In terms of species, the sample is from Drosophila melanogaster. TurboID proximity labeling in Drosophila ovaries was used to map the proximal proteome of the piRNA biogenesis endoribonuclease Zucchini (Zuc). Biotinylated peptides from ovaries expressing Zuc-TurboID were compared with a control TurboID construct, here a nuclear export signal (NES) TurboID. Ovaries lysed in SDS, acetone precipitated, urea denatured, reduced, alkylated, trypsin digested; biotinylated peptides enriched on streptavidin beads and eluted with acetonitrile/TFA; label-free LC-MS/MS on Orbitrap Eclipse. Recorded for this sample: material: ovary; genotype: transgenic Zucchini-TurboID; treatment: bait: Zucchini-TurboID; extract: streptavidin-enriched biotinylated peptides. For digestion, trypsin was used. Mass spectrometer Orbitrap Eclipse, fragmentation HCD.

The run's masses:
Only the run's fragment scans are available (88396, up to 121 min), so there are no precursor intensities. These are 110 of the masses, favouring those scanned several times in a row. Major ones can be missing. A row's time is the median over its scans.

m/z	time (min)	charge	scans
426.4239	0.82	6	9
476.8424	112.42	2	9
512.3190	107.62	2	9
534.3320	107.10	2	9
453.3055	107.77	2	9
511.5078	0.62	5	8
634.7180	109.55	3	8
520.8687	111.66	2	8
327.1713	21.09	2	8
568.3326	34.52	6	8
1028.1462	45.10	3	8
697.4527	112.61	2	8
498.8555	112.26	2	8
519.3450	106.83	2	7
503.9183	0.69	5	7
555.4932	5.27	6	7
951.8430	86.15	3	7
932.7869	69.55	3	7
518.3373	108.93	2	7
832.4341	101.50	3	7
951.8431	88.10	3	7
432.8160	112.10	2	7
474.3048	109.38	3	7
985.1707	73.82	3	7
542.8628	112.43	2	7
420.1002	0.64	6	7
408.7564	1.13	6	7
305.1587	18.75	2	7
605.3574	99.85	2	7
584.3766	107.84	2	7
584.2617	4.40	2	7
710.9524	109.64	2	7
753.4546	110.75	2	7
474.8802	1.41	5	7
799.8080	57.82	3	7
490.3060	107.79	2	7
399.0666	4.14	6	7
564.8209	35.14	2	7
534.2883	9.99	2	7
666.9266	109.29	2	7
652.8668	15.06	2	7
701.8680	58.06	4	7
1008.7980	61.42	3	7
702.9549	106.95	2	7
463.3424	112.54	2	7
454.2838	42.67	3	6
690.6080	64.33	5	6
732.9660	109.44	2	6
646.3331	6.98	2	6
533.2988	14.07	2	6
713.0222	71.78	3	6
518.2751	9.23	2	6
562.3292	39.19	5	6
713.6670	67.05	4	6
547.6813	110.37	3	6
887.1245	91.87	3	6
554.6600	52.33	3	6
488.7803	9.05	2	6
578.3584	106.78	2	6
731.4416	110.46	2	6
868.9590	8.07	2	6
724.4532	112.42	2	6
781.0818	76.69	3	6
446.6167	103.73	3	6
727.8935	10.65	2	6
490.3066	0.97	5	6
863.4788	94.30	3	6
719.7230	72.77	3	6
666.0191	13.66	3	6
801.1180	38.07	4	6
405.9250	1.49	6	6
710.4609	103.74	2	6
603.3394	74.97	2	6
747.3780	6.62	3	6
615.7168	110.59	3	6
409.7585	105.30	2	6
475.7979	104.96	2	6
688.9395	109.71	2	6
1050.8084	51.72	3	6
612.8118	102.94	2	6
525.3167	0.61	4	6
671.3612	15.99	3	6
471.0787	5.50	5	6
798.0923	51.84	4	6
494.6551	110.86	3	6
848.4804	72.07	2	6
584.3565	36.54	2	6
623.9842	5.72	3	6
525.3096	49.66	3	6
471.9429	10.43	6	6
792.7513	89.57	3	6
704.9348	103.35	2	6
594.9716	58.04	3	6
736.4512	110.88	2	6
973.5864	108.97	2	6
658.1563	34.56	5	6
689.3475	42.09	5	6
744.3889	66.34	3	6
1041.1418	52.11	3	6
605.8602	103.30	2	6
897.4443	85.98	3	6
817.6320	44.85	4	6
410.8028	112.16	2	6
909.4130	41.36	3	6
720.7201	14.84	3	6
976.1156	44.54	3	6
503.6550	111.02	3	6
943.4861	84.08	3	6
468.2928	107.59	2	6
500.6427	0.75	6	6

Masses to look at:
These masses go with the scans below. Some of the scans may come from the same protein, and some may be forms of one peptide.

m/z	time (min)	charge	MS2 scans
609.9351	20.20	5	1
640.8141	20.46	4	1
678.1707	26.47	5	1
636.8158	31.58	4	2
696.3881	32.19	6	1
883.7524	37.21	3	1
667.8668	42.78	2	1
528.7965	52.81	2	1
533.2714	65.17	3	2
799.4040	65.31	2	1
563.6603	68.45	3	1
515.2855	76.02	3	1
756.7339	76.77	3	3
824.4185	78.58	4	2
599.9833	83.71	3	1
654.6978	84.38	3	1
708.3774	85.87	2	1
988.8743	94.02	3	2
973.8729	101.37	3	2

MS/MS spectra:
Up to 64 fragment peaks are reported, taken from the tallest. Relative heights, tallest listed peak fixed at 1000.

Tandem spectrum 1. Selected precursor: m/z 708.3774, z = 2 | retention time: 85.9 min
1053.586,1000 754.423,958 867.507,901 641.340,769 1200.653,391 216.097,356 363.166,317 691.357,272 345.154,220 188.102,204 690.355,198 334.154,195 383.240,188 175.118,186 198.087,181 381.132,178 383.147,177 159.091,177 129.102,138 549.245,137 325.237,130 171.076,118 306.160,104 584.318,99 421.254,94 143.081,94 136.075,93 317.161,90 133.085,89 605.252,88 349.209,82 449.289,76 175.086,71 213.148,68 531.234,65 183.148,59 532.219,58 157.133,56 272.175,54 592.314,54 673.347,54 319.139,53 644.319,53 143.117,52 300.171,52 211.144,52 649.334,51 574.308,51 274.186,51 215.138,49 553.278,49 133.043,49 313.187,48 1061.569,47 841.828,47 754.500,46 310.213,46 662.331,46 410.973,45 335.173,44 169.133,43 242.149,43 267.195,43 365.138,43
Explained peaks:
y1 +R: 175.118
y2 +V: 274.186
y3 +F: 421.254
y4 +Y: 584.318
y5 +G: 641.340
y6 +L: 754.423
y7 +I: 867.507
y8 +W: 1053.586
y9 +F: 1200.653
b2 +NT: 216.097
b3 +F: 363.166
b4 +W: 549.245
b5 +I: 662.331
y9-NH3 2+: 592.314
b2-H2O: 198.087
b3-H2O: 345.154
b4-H2O: 531.234
b4-NH3: 532.219
b5-H2O: 644.319
a2: 188.102
a3: 335.173
int WI-CO: 272.175
int WI: 300.171
int FW-CO: 306.160
int FW: 334.154
immonium Y: 136.075
immonium W: 159.091
Call: NTFWILGYFVR
Match confidence: 99%
From: Ubiquitin conjugation factor E4 A (Ube4A, Q9U4F8)

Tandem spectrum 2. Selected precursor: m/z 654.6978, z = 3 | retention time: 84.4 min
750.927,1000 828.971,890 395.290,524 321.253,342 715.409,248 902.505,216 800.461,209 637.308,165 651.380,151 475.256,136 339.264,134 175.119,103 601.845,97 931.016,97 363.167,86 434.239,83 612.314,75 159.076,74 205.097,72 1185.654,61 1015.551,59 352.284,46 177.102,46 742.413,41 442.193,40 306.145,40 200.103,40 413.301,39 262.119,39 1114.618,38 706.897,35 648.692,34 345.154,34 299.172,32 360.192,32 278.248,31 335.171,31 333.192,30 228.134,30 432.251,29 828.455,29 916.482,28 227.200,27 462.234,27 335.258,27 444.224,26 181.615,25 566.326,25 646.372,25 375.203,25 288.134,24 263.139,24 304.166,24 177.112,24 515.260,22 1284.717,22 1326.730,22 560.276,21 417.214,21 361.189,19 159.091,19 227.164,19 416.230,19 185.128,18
Explained peaks:
y1 +R: 175.119
y5: 646.372
y9 2+: 566.326
y10 2+ +A: 601.845
y11 2+ +V: 651.380
y12 2+ +Q: 715.409
y13 2+ +A: 750.927
y14 2+ +V: 800.461
y15 2+ +G: 828.971
y16 2+ +F: 902.505
y17 2+ +G: 931.016
b2 +TG: 159.076
b3 +F: 306.145
b4 +G: 363.167
b5 +V: 462.234
y7-NH3: 916.482
y8-NH3: 1015.551
y9-NH3: 1114.618
y10-NH3: 1185.654
y11-NH3: 1284.717
y12-NH3 2+: 706.897
y13-NH3 2+: 742.413
b3-H2O: 288.134
b4-H2O: 345.154
b5-H2O: 444.224
b6-H2O: 515.260
a4: 335.171
a5: 434.239
precursor-H2O 3+: 648.692
int GF-CO: 177.102
int AQ: 200.103
int GF: 205.097
int QV: 228.134
int GFG: 262.119
int VAQ: 299.172
int FGV: 304.166
int GFGV: 361.189
int FGVA: 375.203
Call: TGFGVAQVAVVMRNLMLR
Match confidence: 99%
From: Epoxide hydrolase (Jheh2, Q8SZM7)

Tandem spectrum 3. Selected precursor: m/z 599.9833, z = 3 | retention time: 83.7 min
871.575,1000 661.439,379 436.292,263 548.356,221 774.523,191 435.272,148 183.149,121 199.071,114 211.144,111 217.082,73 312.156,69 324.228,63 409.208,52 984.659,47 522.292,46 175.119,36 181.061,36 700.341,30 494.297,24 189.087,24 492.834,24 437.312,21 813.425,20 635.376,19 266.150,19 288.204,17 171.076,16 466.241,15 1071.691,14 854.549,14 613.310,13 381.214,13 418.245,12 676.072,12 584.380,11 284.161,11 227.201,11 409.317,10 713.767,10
Explained peaks:
y1 +R: 175.119
y4 +GSF: 466.241
y5 +F: 613.310
y6 +S: 700.341
y7 +L: 813.425
Call: AGASGVIQAMVLSFGSFR
Match confidence: 90%
From: LD12115p (Dmel\CG7289, Q9VQ60)
Likely co-fragmented peptide: ESLPLLIFLR, 2+, precursor 600.87. Ions: b2 217.082, y2 288.204, y3 435.272, y4 548.356, y5 661.439, y6 774.523, y7 871.575, y8 984.659, y9 1071.691

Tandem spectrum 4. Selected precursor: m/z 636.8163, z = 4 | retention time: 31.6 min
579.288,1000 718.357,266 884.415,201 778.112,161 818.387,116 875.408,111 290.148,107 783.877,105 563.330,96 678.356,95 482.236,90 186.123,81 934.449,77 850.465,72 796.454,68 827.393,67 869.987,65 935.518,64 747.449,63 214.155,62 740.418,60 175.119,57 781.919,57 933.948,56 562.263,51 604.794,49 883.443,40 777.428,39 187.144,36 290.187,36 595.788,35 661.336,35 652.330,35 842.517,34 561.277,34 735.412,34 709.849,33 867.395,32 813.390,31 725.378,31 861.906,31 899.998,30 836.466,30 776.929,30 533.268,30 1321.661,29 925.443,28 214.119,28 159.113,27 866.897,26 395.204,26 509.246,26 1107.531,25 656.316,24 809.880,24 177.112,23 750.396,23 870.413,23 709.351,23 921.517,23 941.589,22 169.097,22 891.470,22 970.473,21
Explained peaks:
y1 +R: 175.119
y3 +GY: 395.204
y4 +S: 482.236
y5 +P: 579.288
y5 2+: 290.148
y6 +V: 678.356
y7 +V: 777.428
y8 +N: 891.470
b5: 509.246
b6 +F: 656.316
b8 +QV: 883.443
b9 +S: 970.473
b10 +H: 1107.531
b11 2+ +T: 604.794
b12 +I: 1321.661
b12 2+: 661.336
b13 2+ +N: 718.357
b14 2+ +M: 783.877
b15 2+ +S: 827.393
b16 2+ +N: 884.415
b17 2+ +V: 933.948
y5-H2O: 561.277
y5-NH3: 562.263
b11-H2O 2+: 595.788
b12-H2O 2+: 652.330
b13-H2O 2+: 709.351
b13-NH3 2+: 709.849
b15-H2O 2+: 818.387
b16-H2O 2+: 875.408
b17-NH3 2+: 925.443
int NV-CO: 186.123
int NV: 214.119
b17 2+ 13C: 934.449
Call: GLSNHFQVSHTINMSNVVPSGYR
Match confidence: 99%
From: Mitochondrial import receptor subunit TOM40 homolog 1 (Tom40, Q9U4L6)

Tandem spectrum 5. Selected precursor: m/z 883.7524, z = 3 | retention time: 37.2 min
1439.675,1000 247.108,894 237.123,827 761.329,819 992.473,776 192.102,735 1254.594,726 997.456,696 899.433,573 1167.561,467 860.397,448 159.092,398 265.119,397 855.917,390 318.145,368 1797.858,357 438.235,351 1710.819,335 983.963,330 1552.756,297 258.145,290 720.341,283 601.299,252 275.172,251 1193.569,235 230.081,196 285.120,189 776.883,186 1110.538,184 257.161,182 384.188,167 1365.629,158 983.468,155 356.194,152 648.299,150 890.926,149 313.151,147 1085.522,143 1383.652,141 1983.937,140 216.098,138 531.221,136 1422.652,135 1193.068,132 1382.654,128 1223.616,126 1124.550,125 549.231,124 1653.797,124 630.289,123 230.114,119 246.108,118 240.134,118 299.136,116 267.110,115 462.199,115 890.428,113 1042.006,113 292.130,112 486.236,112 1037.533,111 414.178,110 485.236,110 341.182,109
Explained peaks:
y2 +QK: 275.172
y3 +Y: 438.235
y4 +Y: 601.299
y5 +C(cam): 761.329
y6 +V: 860.397
y7 +H: 997.456
y8 +L: 1110.538
y9 +G: 1167.561
y10 +S: 1254.594
y11 +Q: 1382.654
y12 +G: 1439.675
y12 2+: 720.341
y13 +L: 1552.756
y13 2+: 776.883
y14 +T: 1653.797
y15 +G: 1710.819
y15 2+: 855.917
y16 +S: 1797.858
y16 2+: 899.433
y17 +W: 1983.937
y17 2+: 992.473
y18 2+ +V: 1042.006
y19 2+ +S: 1085.522
y22 2+ +AGS: 1193.068
b2 +YT: 265.119
y2-H2O: 257.161
y2-NH3: 258.145
y11-NH3: 1365.629
y12-NH3: 1422.652
y16-H2O 2+: 890.428
y16-NH3 2+: 890.926
y17-H2O 2+: 983.468
y17-NH3 2+: 983.963
b2-H2O: 247.108
b3-H2O: 318.145
b5-H2O: 462.199
b6-H2O: 549.231
b7-H2O: 648.299
a2: 237.123
int QS: 216.098
int TAG: 230.114
int SGT: 246.108
int YQ: 292.130
immonium W: 159.092
y22 2+ 13C: 1193.569
y11 13C: 1383.652
Call: YTAGSSVWSGTLGQSGLHVC(cam)YYQK
Match confidence: 99%
From: Mitochondrial import receptor subunit TOM40 homolog 1 (Tom40, Q9U4L6)

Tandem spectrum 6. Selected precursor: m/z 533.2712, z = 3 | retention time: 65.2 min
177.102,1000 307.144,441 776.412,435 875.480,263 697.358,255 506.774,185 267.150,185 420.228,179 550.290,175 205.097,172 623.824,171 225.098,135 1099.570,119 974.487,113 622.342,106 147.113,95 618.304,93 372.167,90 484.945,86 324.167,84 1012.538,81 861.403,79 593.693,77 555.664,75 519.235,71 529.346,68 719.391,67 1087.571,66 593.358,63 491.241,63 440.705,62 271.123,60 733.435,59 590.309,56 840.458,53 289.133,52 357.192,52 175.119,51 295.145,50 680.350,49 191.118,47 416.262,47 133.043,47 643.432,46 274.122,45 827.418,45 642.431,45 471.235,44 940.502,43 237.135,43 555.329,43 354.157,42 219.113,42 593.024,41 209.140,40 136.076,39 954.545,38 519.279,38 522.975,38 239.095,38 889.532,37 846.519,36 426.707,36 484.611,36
Explained peaks:
y1 +K: 147.113
y2 +C(cam): 307.144
y3 +L: 420.228
y5 +WL: 719.391
y6 +G: 776.412
y7 +V: 875.480
y8 +H: 1012.538
y8 2+: 506.774
y9 +S: 1099.570
y9 2+: 550.290
y10 2+ +F: 623.824
y11 2+ +F: 697.358
b2 +GF: 205.097
y2-H2O: 289.133
b8-H2O: 861.403
a2: 177.102
a3: 324.167
int HV-CO: 209.140
int SH: 225.098
int HV: 237.135
int FF-CO: 267.150
int LC(cam): 274.122
int FF: 295.145
int FSH-H2O: 354.157
int GWL: 357.192
int FSH: 372.167
int FSHV: 471.235
int FFSH: 519.235
immonium C(cam): 133.043
Call: GFFFSHVGWLLC(cam)K
Match confidence: 99%
From: Fatty acid desaturase (Desat1, Q9U972)

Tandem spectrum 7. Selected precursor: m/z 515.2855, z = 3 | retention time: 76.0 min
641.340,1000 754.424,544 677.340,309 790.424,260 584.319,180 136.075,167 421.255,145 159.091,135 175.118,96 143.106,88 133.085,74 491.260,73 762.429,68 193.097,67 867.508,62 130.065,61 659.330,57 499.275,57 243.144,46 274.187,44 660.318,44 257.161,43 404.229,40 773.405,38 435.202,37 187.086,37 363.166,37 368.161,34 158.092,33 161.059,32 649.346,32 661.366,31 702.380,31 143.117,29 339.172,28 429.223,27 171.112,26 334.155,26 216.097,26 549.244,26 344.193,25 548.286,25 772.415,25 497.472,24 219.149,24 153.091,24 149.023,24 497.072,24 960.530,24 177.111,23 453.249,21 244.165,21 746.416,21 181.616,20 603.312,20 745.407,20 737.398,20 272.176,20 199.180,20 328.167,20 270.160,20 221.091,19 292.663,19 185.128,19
Compared with scan 1, this peptide measures about 128.09 Da heavier. Recurring here: scan 1's y1, y2, y3, y4, y5, y6 and y7. Moved by the same mass: that scan's b2 to 344.193 (b3 here), b3 to 491.260 (b4 here), b4 to 677.340 (b5 here), b5 to 790.424 (b6 here).
Explained peaks:
y1 +R: 175.118
y2 +V: 274.187
y3 +F: 421.255
y4 +Y: 584.319
y4 2+: 292.663
y5 +G: 641.340
y6 +L: 754.424
y7 +I: 867.508
b2 +KN: 243.144
b3 +T: 344.193
b4 +F: 491.260
b5 +W: 677.340
b5 2+: 339.172
b6 +I: 790.424
b8 +LG: 960.530
y1-NH3: 158.092
y2-NH3: 257.161
y3-NH3: 404.229
y6-NH3: 737.398
b5-H2O: 659.330
b5-NH3: 660.318
b6-H2O: 772.415
a5: 649.346
a6: 762.429
int LG-CO: 143.117
int LG: 171.112
int GY-CO: 193.097
int NT: 216.097
int GY: 221.091
int FW: 334.155
int NTF: 363.166
int GYF: 368.161
int TFW: 435.202
int TFWI: 548.286
int NTFW: 549.244
immonium Y: 136.075
immonium W: 159.091
Call: KNTFWILGYFVR
Match confidence: 99%
From: Ubiquitin conjugation factor E4 A (Ube4A, Q9U4F8)

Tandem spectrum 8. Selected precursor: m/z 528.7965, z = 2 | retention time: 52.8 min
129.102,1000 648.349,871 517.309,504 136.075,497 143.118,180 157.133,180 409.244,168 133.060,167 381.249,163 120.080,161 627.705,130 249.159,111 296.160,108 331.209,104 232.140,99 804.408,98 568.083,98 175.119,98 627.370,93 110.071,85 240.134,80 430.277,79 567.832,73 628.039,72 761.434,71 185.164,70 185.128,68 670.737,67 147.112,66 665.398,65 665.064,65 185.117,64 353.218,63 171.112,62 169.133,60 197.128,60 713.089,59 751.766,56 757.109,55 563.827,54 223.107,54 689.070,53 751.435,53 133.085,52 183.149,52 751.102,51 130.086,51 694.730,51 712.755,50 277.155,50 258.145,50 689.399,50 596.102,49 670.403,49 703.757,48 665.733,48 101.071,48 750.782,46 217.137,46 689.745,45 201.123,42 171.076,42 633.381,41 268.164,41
Explained peaks:
y1 +R: 175.119
y2 +G: 232.140
y3 +V: 331.209
y4 +V: 430.277
y5 +S: 517.309
y6 +M: 648.349
y7 +I: 761.434
b3 +(pyro)-QIA: 296.160
b4 +I: 409.244
a2: 197.128
a3: 268.164
a4: 381.249
immonium Q: 101.071
Call: (pyro)-QIAIMSVVGR
Match confidence: 99%
From: Mitochondrial import receptor subunit TOM40 homolog 1 (Tom40, Q9U4L6)

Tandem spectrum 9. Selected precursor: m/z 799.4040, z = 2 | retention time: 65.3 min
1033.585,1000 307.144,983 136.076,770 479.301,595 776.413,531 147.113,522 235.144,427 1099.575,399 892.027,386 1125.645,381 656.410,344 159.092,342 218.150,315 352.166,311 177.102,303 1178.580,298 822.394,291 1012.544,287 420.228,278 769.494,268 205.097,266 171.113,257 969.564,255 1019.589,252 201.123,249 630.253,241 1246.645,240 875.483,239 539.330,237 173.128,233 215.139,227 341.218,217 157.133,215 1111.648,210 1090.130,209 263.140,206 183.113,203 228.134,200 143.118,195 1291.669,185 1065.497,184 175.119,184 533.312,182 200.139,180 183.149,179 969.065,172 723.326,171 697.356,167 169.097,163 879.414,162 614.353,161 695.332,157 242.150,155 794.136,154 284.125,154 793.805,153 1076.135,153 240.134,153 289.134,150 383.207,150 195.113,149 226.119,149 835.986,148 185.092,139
The same neutral mass as scan 6, at another charge and at about the same time. The peaks in common include that scan's y1, y2, y3, y6, y7, y8, y9 and y11 2+.
Explained peaks:
y1 +K: 147.113
y2 +C(cam): 307.144
y3 +L: 420.228
y4 +L: 533.312
y6 +GW: 776.413
y7 +V: 875.483
y8 +H: 1012.544
y9 +S: 1099.575
y10 +F: 1246.645
y11 2+ +F: 697.356
b2 +GF: 205.097
b3 +F: 352.166
b6 +FSH: 723.326
b7 +V: 822.394
b8 +G: 879.414
b9 +W: 1065.497
b10 +L: 1178.580
b11 +L: 1291.669
y2-H2O: 289.134
a2: 177.102
a6: 695.332
immonium W: 159.092
Call: GFFFSHVGWLLC(cam)K
Match confidence: 99%
From: Fatty acid desaturase (Desat1, Q9U972)

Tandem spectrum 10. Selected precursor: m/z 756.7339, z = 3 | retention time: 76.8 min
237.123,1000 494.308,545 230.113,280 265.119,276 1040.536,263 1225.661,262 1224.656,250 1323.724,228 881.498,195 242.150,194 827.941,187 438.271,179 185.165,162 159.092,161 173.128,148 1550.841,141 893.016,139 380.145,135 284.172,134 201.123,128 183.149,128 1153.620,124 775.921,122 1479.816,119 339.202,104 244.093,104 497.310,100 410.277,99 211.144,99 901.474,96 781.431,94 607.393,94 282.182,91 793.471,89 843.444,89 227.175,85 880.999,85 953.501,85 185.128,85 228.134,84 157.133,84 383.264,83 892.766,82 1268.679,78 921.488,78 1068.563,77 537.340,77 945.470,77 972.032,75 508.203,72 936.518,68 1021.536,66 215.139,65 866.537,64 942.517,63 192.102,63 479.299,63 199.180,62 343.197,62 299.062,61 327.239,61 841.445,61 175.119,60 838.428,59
Explained peaks:
y2 +HK: 284.172
y4 +PL: 494.308
y5 +L: 607.393
y6 +W: 793.471
y7 +C(cam): 953.501
y8 +S: 1040.536
y9 +L: 1153.620
y10 +A: 1224.656
y11 +V: 1323.724
y13 +GV: 1479.816
y14 +A: 1550.841
y16 2+ +PL: 880.999
b2 +TY: 265.119
b3 +D: 380.145
b4 +Q: 508.203
b9: 945.470
y17-NH3 2+: 936.518
a2: 237.123
int LA-CO: 157.133
int LS-CO: 173.128
int PL-CO: 183.149
int LA: 185.128
int LS: 201.123
int PL: 211.144
int AGV: 228.134
int LAG: 242.150
int DQ: 244.093
int PLA: 282.182
int QPL: 339.202
int VVAL: 383.264
int PLAGV: 438.271
int PLAGVV: 537.340
immonium W: 159.092
y10 13C: 1225.661
Call: TYDQPLAGVVALSC(cam)WLPLHK
Match confidence: 99%
From: palmitoyl-protein hydrolase (CG18815-RA, C0PV64)

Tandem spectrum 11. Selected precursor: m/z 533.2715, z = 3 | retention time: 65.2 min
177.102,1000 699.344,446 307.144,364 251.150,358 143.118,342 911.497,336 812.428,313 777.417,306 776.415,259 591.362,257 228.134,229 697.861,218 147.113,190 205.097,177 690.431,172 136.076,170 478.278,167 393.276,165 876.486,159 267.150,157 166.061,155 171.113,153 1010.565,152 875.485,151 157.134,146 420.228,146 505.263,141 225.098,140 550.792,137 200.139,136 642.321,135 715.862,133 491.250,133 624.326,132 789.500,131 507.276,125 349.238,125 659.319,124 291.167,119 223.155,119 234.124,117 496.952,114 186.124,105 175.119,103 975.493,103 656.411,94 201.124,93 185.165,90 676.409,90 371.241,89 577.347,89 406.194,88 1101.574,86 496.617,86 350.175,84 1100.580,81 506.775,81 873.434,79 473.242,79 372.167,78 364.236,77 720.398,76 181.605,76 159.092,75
Same neutral mass as scan 9, at another charge and at about the same time. Recurring here: that scan's b2, y1, y2, y3, y6 and y7.
Explained peaks:
y1 +K: 147.113
y2 +C(cam): 307.144
y3 +L: 420.228
y6 +GWL: 776.415
y7 +V: 875.485
y8 2+ +H: 506.775
b2 +GF: 205.097
a2: 177.102
int FSH: 372.167
immonium W: 159.092
y7 13C: 876.486
Call: GFFFSHVGWLLC(cam)K
Match confidence: 99%
From: Fatty acid desaturase (Desat1, Q9U972)

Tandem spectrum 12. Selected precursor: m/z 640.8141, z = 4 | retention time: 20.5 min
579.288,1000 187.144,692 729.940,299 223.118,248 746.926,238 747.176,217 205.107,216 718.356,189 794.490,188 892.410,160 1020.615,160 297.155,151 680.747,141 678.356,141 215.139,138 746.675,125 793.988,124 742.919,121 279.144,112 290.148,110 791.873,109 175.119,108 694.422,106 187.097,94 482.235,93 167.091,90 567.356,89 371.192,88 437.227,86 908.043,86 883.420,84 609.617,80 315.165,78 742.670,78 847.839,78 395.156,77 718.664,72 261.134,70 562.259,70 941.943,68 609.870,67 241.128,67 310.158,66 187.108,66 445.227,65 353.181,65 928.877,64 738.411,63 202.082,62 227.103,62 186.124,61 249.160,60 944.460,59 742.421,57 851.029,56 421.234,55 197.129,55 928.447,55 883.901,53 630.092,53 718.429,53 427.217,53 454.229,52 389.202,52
Compared with scan 4, this peptide measures about 15.99 Da heavier. Recurring here: scan 4's b13 2+, y1, y4, y5, y5 2+ and y6. Moved by the same mass, divided by the ion's charge: scan 4's b14 2+ to 791.873, b16 2+ to 892.410, b17 2+ to 941.943.
Explained peaks:
y1 +R: 175.119
y4 +SGY: 482.235
y5 +P: 579.288
y5 2+: 290.148
y6 +V: 678.356
b13 2+: 718.356
b14 2+ +M(ox): 791.873
b16 2+ +SN: 892.410
b17 2+ +V: 941.943
y5-NH3: 562.259
y8-H2O 2+: 437.227
y17-NH3 2+: 944.460
b16-NH3 2+: 883.901
int LSN-H2O: 297.155
int LSN: 315.165
Call: GLSNHFQVSHTINM(ox)SNVVPSGYR
Match confidence: 90%
From: Mitochondrial import receptor subunit TOM40 homolog 1 (Tom40, Q9U4L6)

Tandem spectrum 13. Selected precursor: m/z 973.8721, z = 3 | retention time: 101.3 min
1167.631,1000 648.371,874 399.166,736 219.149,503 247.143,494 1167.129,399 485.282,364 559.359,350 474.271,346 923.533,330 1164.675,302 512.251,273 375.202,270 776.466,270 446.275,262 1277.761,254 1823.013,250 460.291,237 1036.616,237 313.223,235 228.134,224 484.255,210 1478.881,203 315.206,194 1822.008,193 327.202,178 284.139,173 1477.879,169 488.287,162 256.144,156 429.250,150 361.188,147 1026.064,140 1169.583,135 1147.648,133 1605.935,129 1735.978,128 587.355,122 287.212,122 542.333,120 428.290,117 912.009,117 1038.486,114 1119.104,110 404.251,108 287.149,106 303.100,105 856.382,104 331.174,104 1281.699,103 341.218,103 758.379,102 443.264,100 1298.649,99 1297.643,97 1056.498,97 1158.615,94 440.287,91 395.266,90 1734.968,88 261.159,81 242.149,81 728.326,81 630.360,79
Explained peaks:
y4: 404.251
y6 +PF: 648.371
y7 +K: 776.466
y8 +F: 923.533
y9 +I: 1036.616
y10 +Q: 1164.675
y11 +I: 1277.761
y13 +SL: 1477.879
y14 +Q: 1605.935
y15 +E: 1734.968
y16 +S: 1822.008
y20 2+: 1167.129
b2 +VF: 247.143
b5 +LGG: 474.271
b6 +I: 587.355
y6-H2O: 630.360
y10-NH3: 1147.648
y20-NH3 2+: 1158.615
a2: 219.149
a5: 446.275
a6: 559.359
int LGG: 228.134
int IQ: 242.149
int PW-CO: 256.144
int FL: 261.159
int PW: 284.139
int LGGI: 341.218
int FLGG: 375.202
int PWD: 399.166
int IPWD: 512.251
int PWDISE: 728.326
y20 2+ 13C: 1167.631
y13 13C: 1478.881
y15 13C: 1735.978
y16 13C: 1823.013
Call: VFLGGIPWDISEQSLIQIFKPFGSIK
Match confidence: 99%
From: AT10306p (orb-RD, C7LAC0)

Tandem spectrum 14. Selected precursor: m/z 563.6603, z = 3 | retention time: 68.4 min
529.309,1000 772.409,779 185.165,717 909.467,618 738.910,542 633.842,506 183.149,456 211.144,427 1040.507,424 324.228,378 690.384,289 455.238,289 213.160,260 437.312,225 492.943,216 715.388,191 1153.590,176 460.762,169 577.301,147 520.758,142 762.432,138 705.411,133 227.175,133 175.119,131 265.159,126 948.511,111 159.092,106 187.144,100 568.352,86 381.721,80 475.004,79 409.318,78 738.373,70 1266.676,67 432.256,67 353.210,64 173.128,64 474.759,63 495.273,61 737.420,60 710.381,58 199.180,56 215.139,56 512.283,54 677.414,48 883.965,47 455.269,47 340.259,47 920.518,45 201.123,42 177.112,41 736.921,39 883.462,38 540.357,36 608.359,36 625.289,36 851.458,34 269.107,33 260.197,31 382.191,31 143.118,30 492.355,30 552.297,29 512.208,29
Explained peaks:
y1 +R: 175.119
y4 +GTV: 432.256
y5 +P: 529.309
y5 2+: 265.159
y6 +W: 715.388
y7 +G: 772.409
y8 +H: 909.467
y8 2+: 455.238
y9 +M: 1040.507
y9 2+: 520.758
y10 +L: 1153.590
y10 2+: 577.301
y11 +L: 1266.676
y11 2+: 633.842
y12 2+ +L: 690.384
y13 2+ +P: 738.910
y13 3+: 492.943
b2 +VL: 213.160
y5-NH3: 512.283
a2: 185.165
int TV-CO: 173.128
int LP-CO: 183.149
int LL-CO: 199.180
int TV: 201.123
int LP: 211.144
int LL: 227.175
int MH: 269.107
int LPL: 324.228
int LLL: 340.259
int LMH: 382.191
int LPLL: 437.312
int LLMH: 495.273
int MHGW: 512.208
int PLLLM: 568.352
int PLLLMH: 705.411
immonium W: 159.092
Call: VLPLLLMHGWPGTVR
Match confidence: 99%
From: Epoxide hydrolase (Jheh2, Q8SZM7)

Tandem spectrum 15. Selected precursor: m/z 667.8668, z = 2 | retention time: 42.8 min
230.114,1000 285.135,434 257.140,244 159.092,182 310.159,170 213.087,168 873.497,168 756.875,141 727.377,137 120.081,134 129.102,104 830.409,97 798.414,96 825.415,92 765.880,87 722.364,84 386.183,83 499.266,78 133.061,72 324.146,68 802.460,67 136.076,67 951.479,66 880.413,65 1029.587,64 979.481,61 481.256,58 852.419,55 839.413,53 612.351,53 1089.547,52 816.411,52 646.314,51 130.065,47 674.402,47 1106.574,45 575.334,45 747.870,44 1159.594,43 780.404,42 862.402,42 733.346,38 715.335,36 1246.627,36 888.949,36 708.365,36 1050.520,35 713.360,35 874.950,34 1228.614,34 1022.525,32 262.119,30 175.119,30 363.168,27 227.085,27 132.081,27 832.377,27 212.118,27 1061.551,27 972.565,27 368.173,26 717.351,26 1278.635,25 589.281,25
Explained peaks:
y1 +R: 175.119
y5: 575.334
y6 +V: 674.402
y7 +Q: 802.460
y8 +A: 873.497
y9 +V: 972.565
b4: 363.168
immonium F: 120.081
Call: TGFGVAQVAVVMR
Match confidence: 90%
From: Epoxide hydrolase (Jheh2, Q8SZM7)

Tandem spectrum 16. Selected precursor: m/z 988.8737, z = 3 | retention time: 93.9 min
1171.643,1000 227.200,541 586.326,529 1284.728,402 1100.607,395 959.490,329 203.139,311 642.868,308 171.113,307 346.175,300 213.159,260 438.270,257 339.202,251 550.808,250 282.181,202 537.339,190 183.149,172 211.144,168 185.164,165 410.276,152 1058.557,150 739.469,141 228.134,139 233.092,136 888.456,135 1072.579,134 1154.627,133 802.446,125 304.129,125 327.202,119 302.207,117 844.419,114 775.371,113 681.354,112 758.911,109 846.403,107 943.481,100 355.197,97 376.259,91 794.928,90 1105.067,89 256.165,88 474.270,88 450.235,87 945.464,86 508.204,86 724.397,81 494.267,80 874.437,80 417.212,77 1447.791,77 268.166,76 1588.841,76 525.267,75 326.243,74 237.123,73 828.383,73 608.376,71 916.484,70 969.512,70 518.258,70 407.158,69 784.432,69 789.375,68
Explained peaks:
y2 +AL: 203.139
y3 +V: 302.207
y8: 739.469
b2 +IV: 213.159
b3 +L: 326.243
b8: 802.446
b10 +GG: 916.484
b12 +AL: 1100.607
b13 +A: 1171.643
b14 +L: 1284.728
b15 +Y: 1447.791
b8-H2O: 784.432
b11-H2O: 969.512
b13-NH3: 1154.627
b17-NH3: 1588.841
a2: 185.164
int LGG: 228.134
int ALA: 256.165
int PLA: 282.181
int VLGG: 327.202
int QPL: 339.202
int YDQ: 407.158
int PLAGV: 438.270
int TYDQ: 508.204
int PLAGVV: 537.339
Call: IVLGGFSQGGALALYSALTYDQPLAGVVAL
Match confidence: 90%
From: palmitoyl-protein hydrolase (CG18815-RA, C0PV64)

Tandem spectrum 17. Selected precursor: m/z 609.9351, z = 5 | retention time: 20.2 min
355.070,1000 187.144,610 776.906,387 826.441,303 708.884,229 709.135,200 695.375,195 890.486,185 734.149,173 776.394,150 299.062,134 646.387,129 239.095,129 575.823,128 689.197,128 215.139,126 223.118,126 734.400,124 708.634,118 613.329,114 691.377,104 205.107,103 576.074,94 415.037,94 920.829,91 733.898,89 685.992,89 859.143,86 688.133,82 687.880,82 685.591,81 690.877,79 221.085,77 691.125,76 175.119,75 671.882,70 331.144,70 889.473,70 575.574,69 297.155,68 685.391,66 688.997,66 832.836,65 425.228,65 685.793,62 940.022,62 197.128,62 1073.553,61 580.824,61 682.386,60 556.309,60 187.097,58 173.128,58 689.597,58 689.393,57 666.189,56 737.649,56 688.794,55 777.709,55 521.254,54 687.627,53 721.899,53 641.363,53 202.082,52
Explained peaks:
y1 +R: 175.119
y6: 646.387
y13 2+: 695.375
y14 2+ +Y: 776.906
y15 2+ +V: 826.441
y16 2+ +K: 890.486
y17 2+ +V: 940.022
y25 3+: 920.829
b2 +LT: 215.139
b2-H2O: 197.128
a2: 187.144
Call: LTAGEGPHYKIVKVYSASRQVDSGILTR
Match confidence: 90%
From: Cathepsin F (CtsF, Q9VN93)

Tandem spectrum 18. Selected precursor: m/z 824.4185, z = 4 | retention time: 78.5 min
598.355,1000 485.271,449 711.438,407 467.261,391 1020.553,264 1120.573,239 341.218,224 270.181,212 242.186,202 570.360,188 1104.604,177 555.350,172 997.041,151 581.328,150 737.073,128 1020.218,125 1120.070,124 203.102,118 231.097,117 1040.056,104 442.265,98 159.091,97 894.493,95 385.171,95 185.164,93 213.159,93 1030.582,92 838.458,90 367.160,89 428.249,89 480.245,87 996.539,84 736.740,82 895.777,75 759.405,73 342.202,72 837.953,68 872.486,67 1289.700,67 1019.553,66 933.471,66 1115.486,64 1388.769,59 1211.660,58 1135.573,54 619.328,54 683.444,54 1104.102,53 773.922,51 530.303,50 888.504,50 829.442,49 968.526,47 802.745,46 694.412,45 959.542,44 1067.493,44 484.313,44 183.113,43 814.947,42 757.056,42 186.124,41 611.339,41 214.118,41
Explained peaks:
y5: 619.328
y7 +IR: 888.504
y8 +A: 959.542
y9 +A: 1030.582
y13: 1388.769
y22 3+: 757.056
y23 3+ +H: 802.745
b4: 385.171
b6 +LI: 611.339
b4-H2O: 367.160
b5-H2O: 480.245
b21-H2O 2+: 1067.493
immonium W: 159.091
Call: (pyro)-QTATLIFMHGLGDTGHGWSSALAAIRPPFMK
Match confidence: 90%
From: palmitoyl-protein hydrolase (CG18815-RA, C0PV64)

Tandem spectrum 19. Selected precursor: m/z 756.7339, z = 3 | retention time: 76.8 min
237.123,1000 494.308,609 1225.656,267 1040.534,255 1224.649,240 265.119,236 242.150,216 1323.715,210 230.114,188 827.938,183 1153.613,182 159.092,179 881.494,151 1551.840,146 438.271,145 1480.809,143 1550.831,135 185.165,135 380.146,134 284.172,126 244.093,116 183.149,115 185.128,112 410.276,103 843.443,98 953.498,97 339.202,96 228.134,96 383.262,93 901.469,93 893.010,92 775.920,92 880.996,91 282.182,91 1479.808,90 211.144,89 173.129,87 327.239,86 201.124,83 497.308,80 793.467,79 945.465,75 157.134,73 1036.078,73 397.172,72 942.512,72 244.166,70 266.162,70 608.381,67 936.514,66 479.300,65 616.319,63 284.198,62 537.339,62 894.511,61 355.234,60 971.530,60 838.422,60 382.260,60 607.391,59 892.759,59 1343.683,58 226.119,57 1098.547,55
Same precursor as scan 10 and at about the same time. Recurring here: that scan's y7, y8, y9, y10, y11, y13, y14 and y16 2+.
Explained peaks:
y2 +HK: 284.172
y4 +PL: 494.308
y5 +L: 607.391
y6 +W: 793.467
y7 +C(cam): 953.498
y8 +S: 1040.534
y9 +L: 1153.613
y10 +A: 1224.649
y11 +V: 1323.715
y13 +GV: 1479.808
y14 +A: 1550.831
y14 2+: 775.920
y16 2+ +PL: 880.996
b2 +TY: 265.119
b3 +D: 380.146
b9: 945.465
y2-H2O: 266.162
y17-NH3 2+: 936.514
b11-NH3: 1098.547
a2: 237.123
int LA-CO: 157.134
int LS-CO: 173.129
int PL-CO: 183.149
int LA: 185.128
int LS: 201.124
int PL: 211.144
int QP: 226.119
int AGV: 228.134
int LAG: 242.150
int DQ: 244.093
int PLA: 282.182
int VAL: 284.198
int QPL: 339.202
int VVAL: 383.262
int PLAGV: 438.271
int PLAGVV: 537.339
immonium W: 159.092
y16 2+ 13C: 881.494
y10 13C: 1225.656
y13 13C: 1480.809
y14 13C: 1551.840
Call: TYDQPLAGVVALSC(cam)WLPLHK
Match confidence: 99%
From: palmitoyl-protein hydrolase (CG18815-RA, C0PV64)

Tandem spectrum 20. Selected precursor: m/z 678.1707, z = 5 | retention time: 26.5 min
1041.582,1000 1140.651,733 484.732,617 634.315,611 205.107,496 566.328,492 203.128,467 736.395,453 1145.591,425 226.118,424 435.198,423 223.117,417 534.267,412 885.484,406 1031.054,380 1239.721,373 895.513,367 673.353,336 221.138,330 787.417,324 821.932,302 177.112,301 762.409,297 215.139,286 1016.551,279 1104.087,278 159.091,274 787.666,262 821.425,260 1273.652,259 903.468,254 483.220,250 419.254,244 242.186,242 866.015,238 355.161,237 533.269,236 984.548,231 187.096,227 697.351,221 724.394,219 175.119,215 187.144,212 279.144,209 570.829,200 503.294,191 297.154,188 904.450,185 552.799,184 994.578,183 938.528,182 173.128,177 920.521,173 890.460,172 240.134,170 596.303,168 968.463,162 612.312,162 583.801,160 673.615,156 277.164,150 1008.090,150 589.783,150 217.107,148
Explained peaks:
y5: 566.328
y9: 1041.582
y10 +V: 1140.651
y10 2+: 570.829
y11 +V: 1239.721
y19 2+: 1104.087
y19 3+: 736.395
b2 +LK: 242.186
b6: 724.394
b8 +LT: 938.528
b8-H2O: 920.521
int PQE: 355.161
int PQEQ: 483.220
int PQEQL: 596.303
int PQEQLT: 697.351
Call: LKPQEQLTLEPYERDHAVVVGVYRPPPKQ
Match confidence: 90%
From: rRNA 2'-O-methyltransferase fibrillarin (Fib, Q9W1V3)
Likely co-fragmented peptide: SSWRVISSIEQKTEASAR, 3+, precursor 679.02. Ions: y1 175.119, y5 533.269, y6 634.315, y7 762.409, b8 903.468, b9 1016.551, b10 1145.591, b11 1273.652

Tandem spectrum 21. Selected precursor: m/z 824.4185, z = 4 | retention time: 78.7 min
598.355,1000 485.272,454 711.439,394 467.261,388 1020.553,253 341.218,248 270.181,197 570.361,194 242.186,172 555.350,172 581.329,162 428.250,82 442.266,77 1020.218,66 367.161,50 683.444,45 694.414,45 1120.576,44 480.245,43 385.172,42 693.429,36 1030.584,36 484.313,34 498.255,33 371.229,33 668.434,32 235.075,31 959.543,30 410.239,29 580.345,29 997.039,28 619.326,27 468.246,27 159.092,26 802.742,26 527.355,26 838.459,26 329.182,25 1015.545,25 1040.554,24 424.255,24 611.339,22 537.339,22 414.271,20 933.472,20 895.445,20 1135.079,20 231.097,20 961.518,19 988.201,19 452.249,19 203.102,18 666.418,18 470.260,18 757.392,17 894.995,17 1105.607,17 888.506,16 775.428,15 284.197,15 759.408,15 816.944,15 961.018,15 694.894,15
The same precursor as scan 18 and at about the same time. Shared peaks include scan 18's b4, b6, y5, y7, y8, y9 and y23 3+.
Explained peaks:
y5: 619.326
y6 +R: 775.428
y7 +I: 888.506
y8 +A: 959.543
y9 +A: 1030.584
y13 2+: 694.894
y22 2+: 1135.079
y23 3+ +H: 802.742
y25 3+ +FM: 895.445
b4: 385.172
b5 +L: 498.255
b6 +I: 611.339
b4-H2O: 367.161
b5-H2O: 480.245
a5: 470.260
immonium W: 159.092
Call: (pyro)-QTATLIFMHGLGDTGHGWSSALAAIRPPFMK
Match confidence: 90%
From: palmitoyl-protein hydrolase (CG18815-RA, C0PV64)

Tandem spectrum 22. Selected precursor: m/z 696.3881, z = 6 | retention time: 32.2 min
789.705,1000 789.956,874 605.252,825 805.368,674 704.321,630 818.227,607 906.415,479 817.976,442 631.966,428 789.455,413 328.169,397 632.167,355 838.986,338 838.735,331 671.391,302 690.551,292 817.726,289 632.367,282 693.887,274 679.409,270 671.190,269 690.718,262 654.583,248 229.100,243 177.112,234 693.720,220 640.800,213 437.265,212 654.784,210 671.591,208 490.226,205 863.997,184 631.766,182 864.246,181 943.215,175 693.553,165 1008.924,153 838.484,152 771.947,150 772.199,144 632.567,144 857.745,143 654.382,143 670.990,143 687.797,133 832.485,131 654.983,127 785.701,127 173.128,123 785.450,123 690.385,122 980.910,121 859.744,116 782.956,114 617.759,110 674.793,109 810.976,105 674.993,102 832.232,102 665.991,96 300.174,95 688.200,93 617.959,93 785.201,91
Explained peaks: no ion series assigned
Call: none found

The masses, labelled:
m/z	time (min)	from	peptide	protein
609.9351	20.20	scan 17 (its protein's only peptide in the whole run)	LTAGEGPHYKIVKVYSASRQVDSGILTR	CtsF (rests on one peptide)
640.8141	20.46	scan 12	GLSNHFQVSHTINM(ox)SNVVPSGYR	Tom40
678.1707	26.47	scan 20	LKPQEQLTLEPYERDHAVVVGVYRPPPKQ	Fib
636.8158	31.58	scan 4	GLSNHFQVSHTINMSNVVPSGYR	Tom40
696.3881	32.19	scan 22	unknown	-
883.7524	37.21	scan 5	YTAGSSVWSGTLGQSGLHVC(cam)YYQK	Tom40
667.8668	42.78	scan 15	TGFGVAQVAVVMR	Jheh2
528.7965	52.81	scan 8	(pyro)-QIAIMSVVGR	Tom40
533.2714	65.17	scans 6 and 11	GFFFSHVGWLLC(cam)K	Desat1
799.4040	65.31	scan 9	GFFFSHVGWLLC(cam)K	Desat1
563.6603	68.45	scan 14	VLPLLLMHGWPGTVR	Jheh2
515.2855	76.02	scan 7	KNTFWILGYFVR	Ube4A
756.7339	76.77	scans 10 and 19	TYDQPLAGVVALSC(cam)WLPLHK	palmitoyl-protein hydrolase (C0PV64)
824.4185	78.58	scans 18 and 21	(pyro)-QTATLIFMHGLGDTGHGWSSALAAIRPPFMK	palmitoyl-protein hydrolase (C0PV64)
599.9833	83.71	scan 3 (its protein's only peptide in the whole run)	AGASGVIQAMVLSFGSFR	LD12115p (Q9VQ60) (rests on one peptide)
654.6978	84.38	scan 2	TGFGVAQVAVVMRNLMLR	Jheh2
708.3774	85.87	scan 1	NTFWILGYFVR	Ube4A
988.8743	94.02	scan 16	IVLGGFSQGGALALYSALTYDQPLAGVVAL	palmitoyl-protein hydrolase (C0PV64)
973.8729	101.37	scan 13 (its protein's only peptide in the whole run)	VFLGGIPWDISEQSLIQIFKPFGSIK	orb-RD (rests on one peptide)

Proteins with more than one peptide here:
- Scans 1 and 7: 2 peptides of Ubiquitin conjugation factor E4 A (Ube4A, Q9U4F8). These scans cover residues 209-220 of its 993 residues.
- Scans 2, 14 and 15: 3 peptides of Epoxide hydrolase (Jheh2, Q8SZM7). These scans cover residues 154-168 and 207-224 of its 463 residues.
- Scans 4, 5, 8 and 12: 3 peptides of Mitochondrial import receptor subunit TOM40 homolog 1 (Tom40, Q9U4L6). These scans cover residues 88-110 and 227-260 of its 344 residues.
- Scans 10, 16, 18, 19 and 21: 3 peptides of palmitoyl-protein hydrolase (CG18815-RA, C0PV64). These scans cover residues 13-43 and 106-143 of its 279 residues.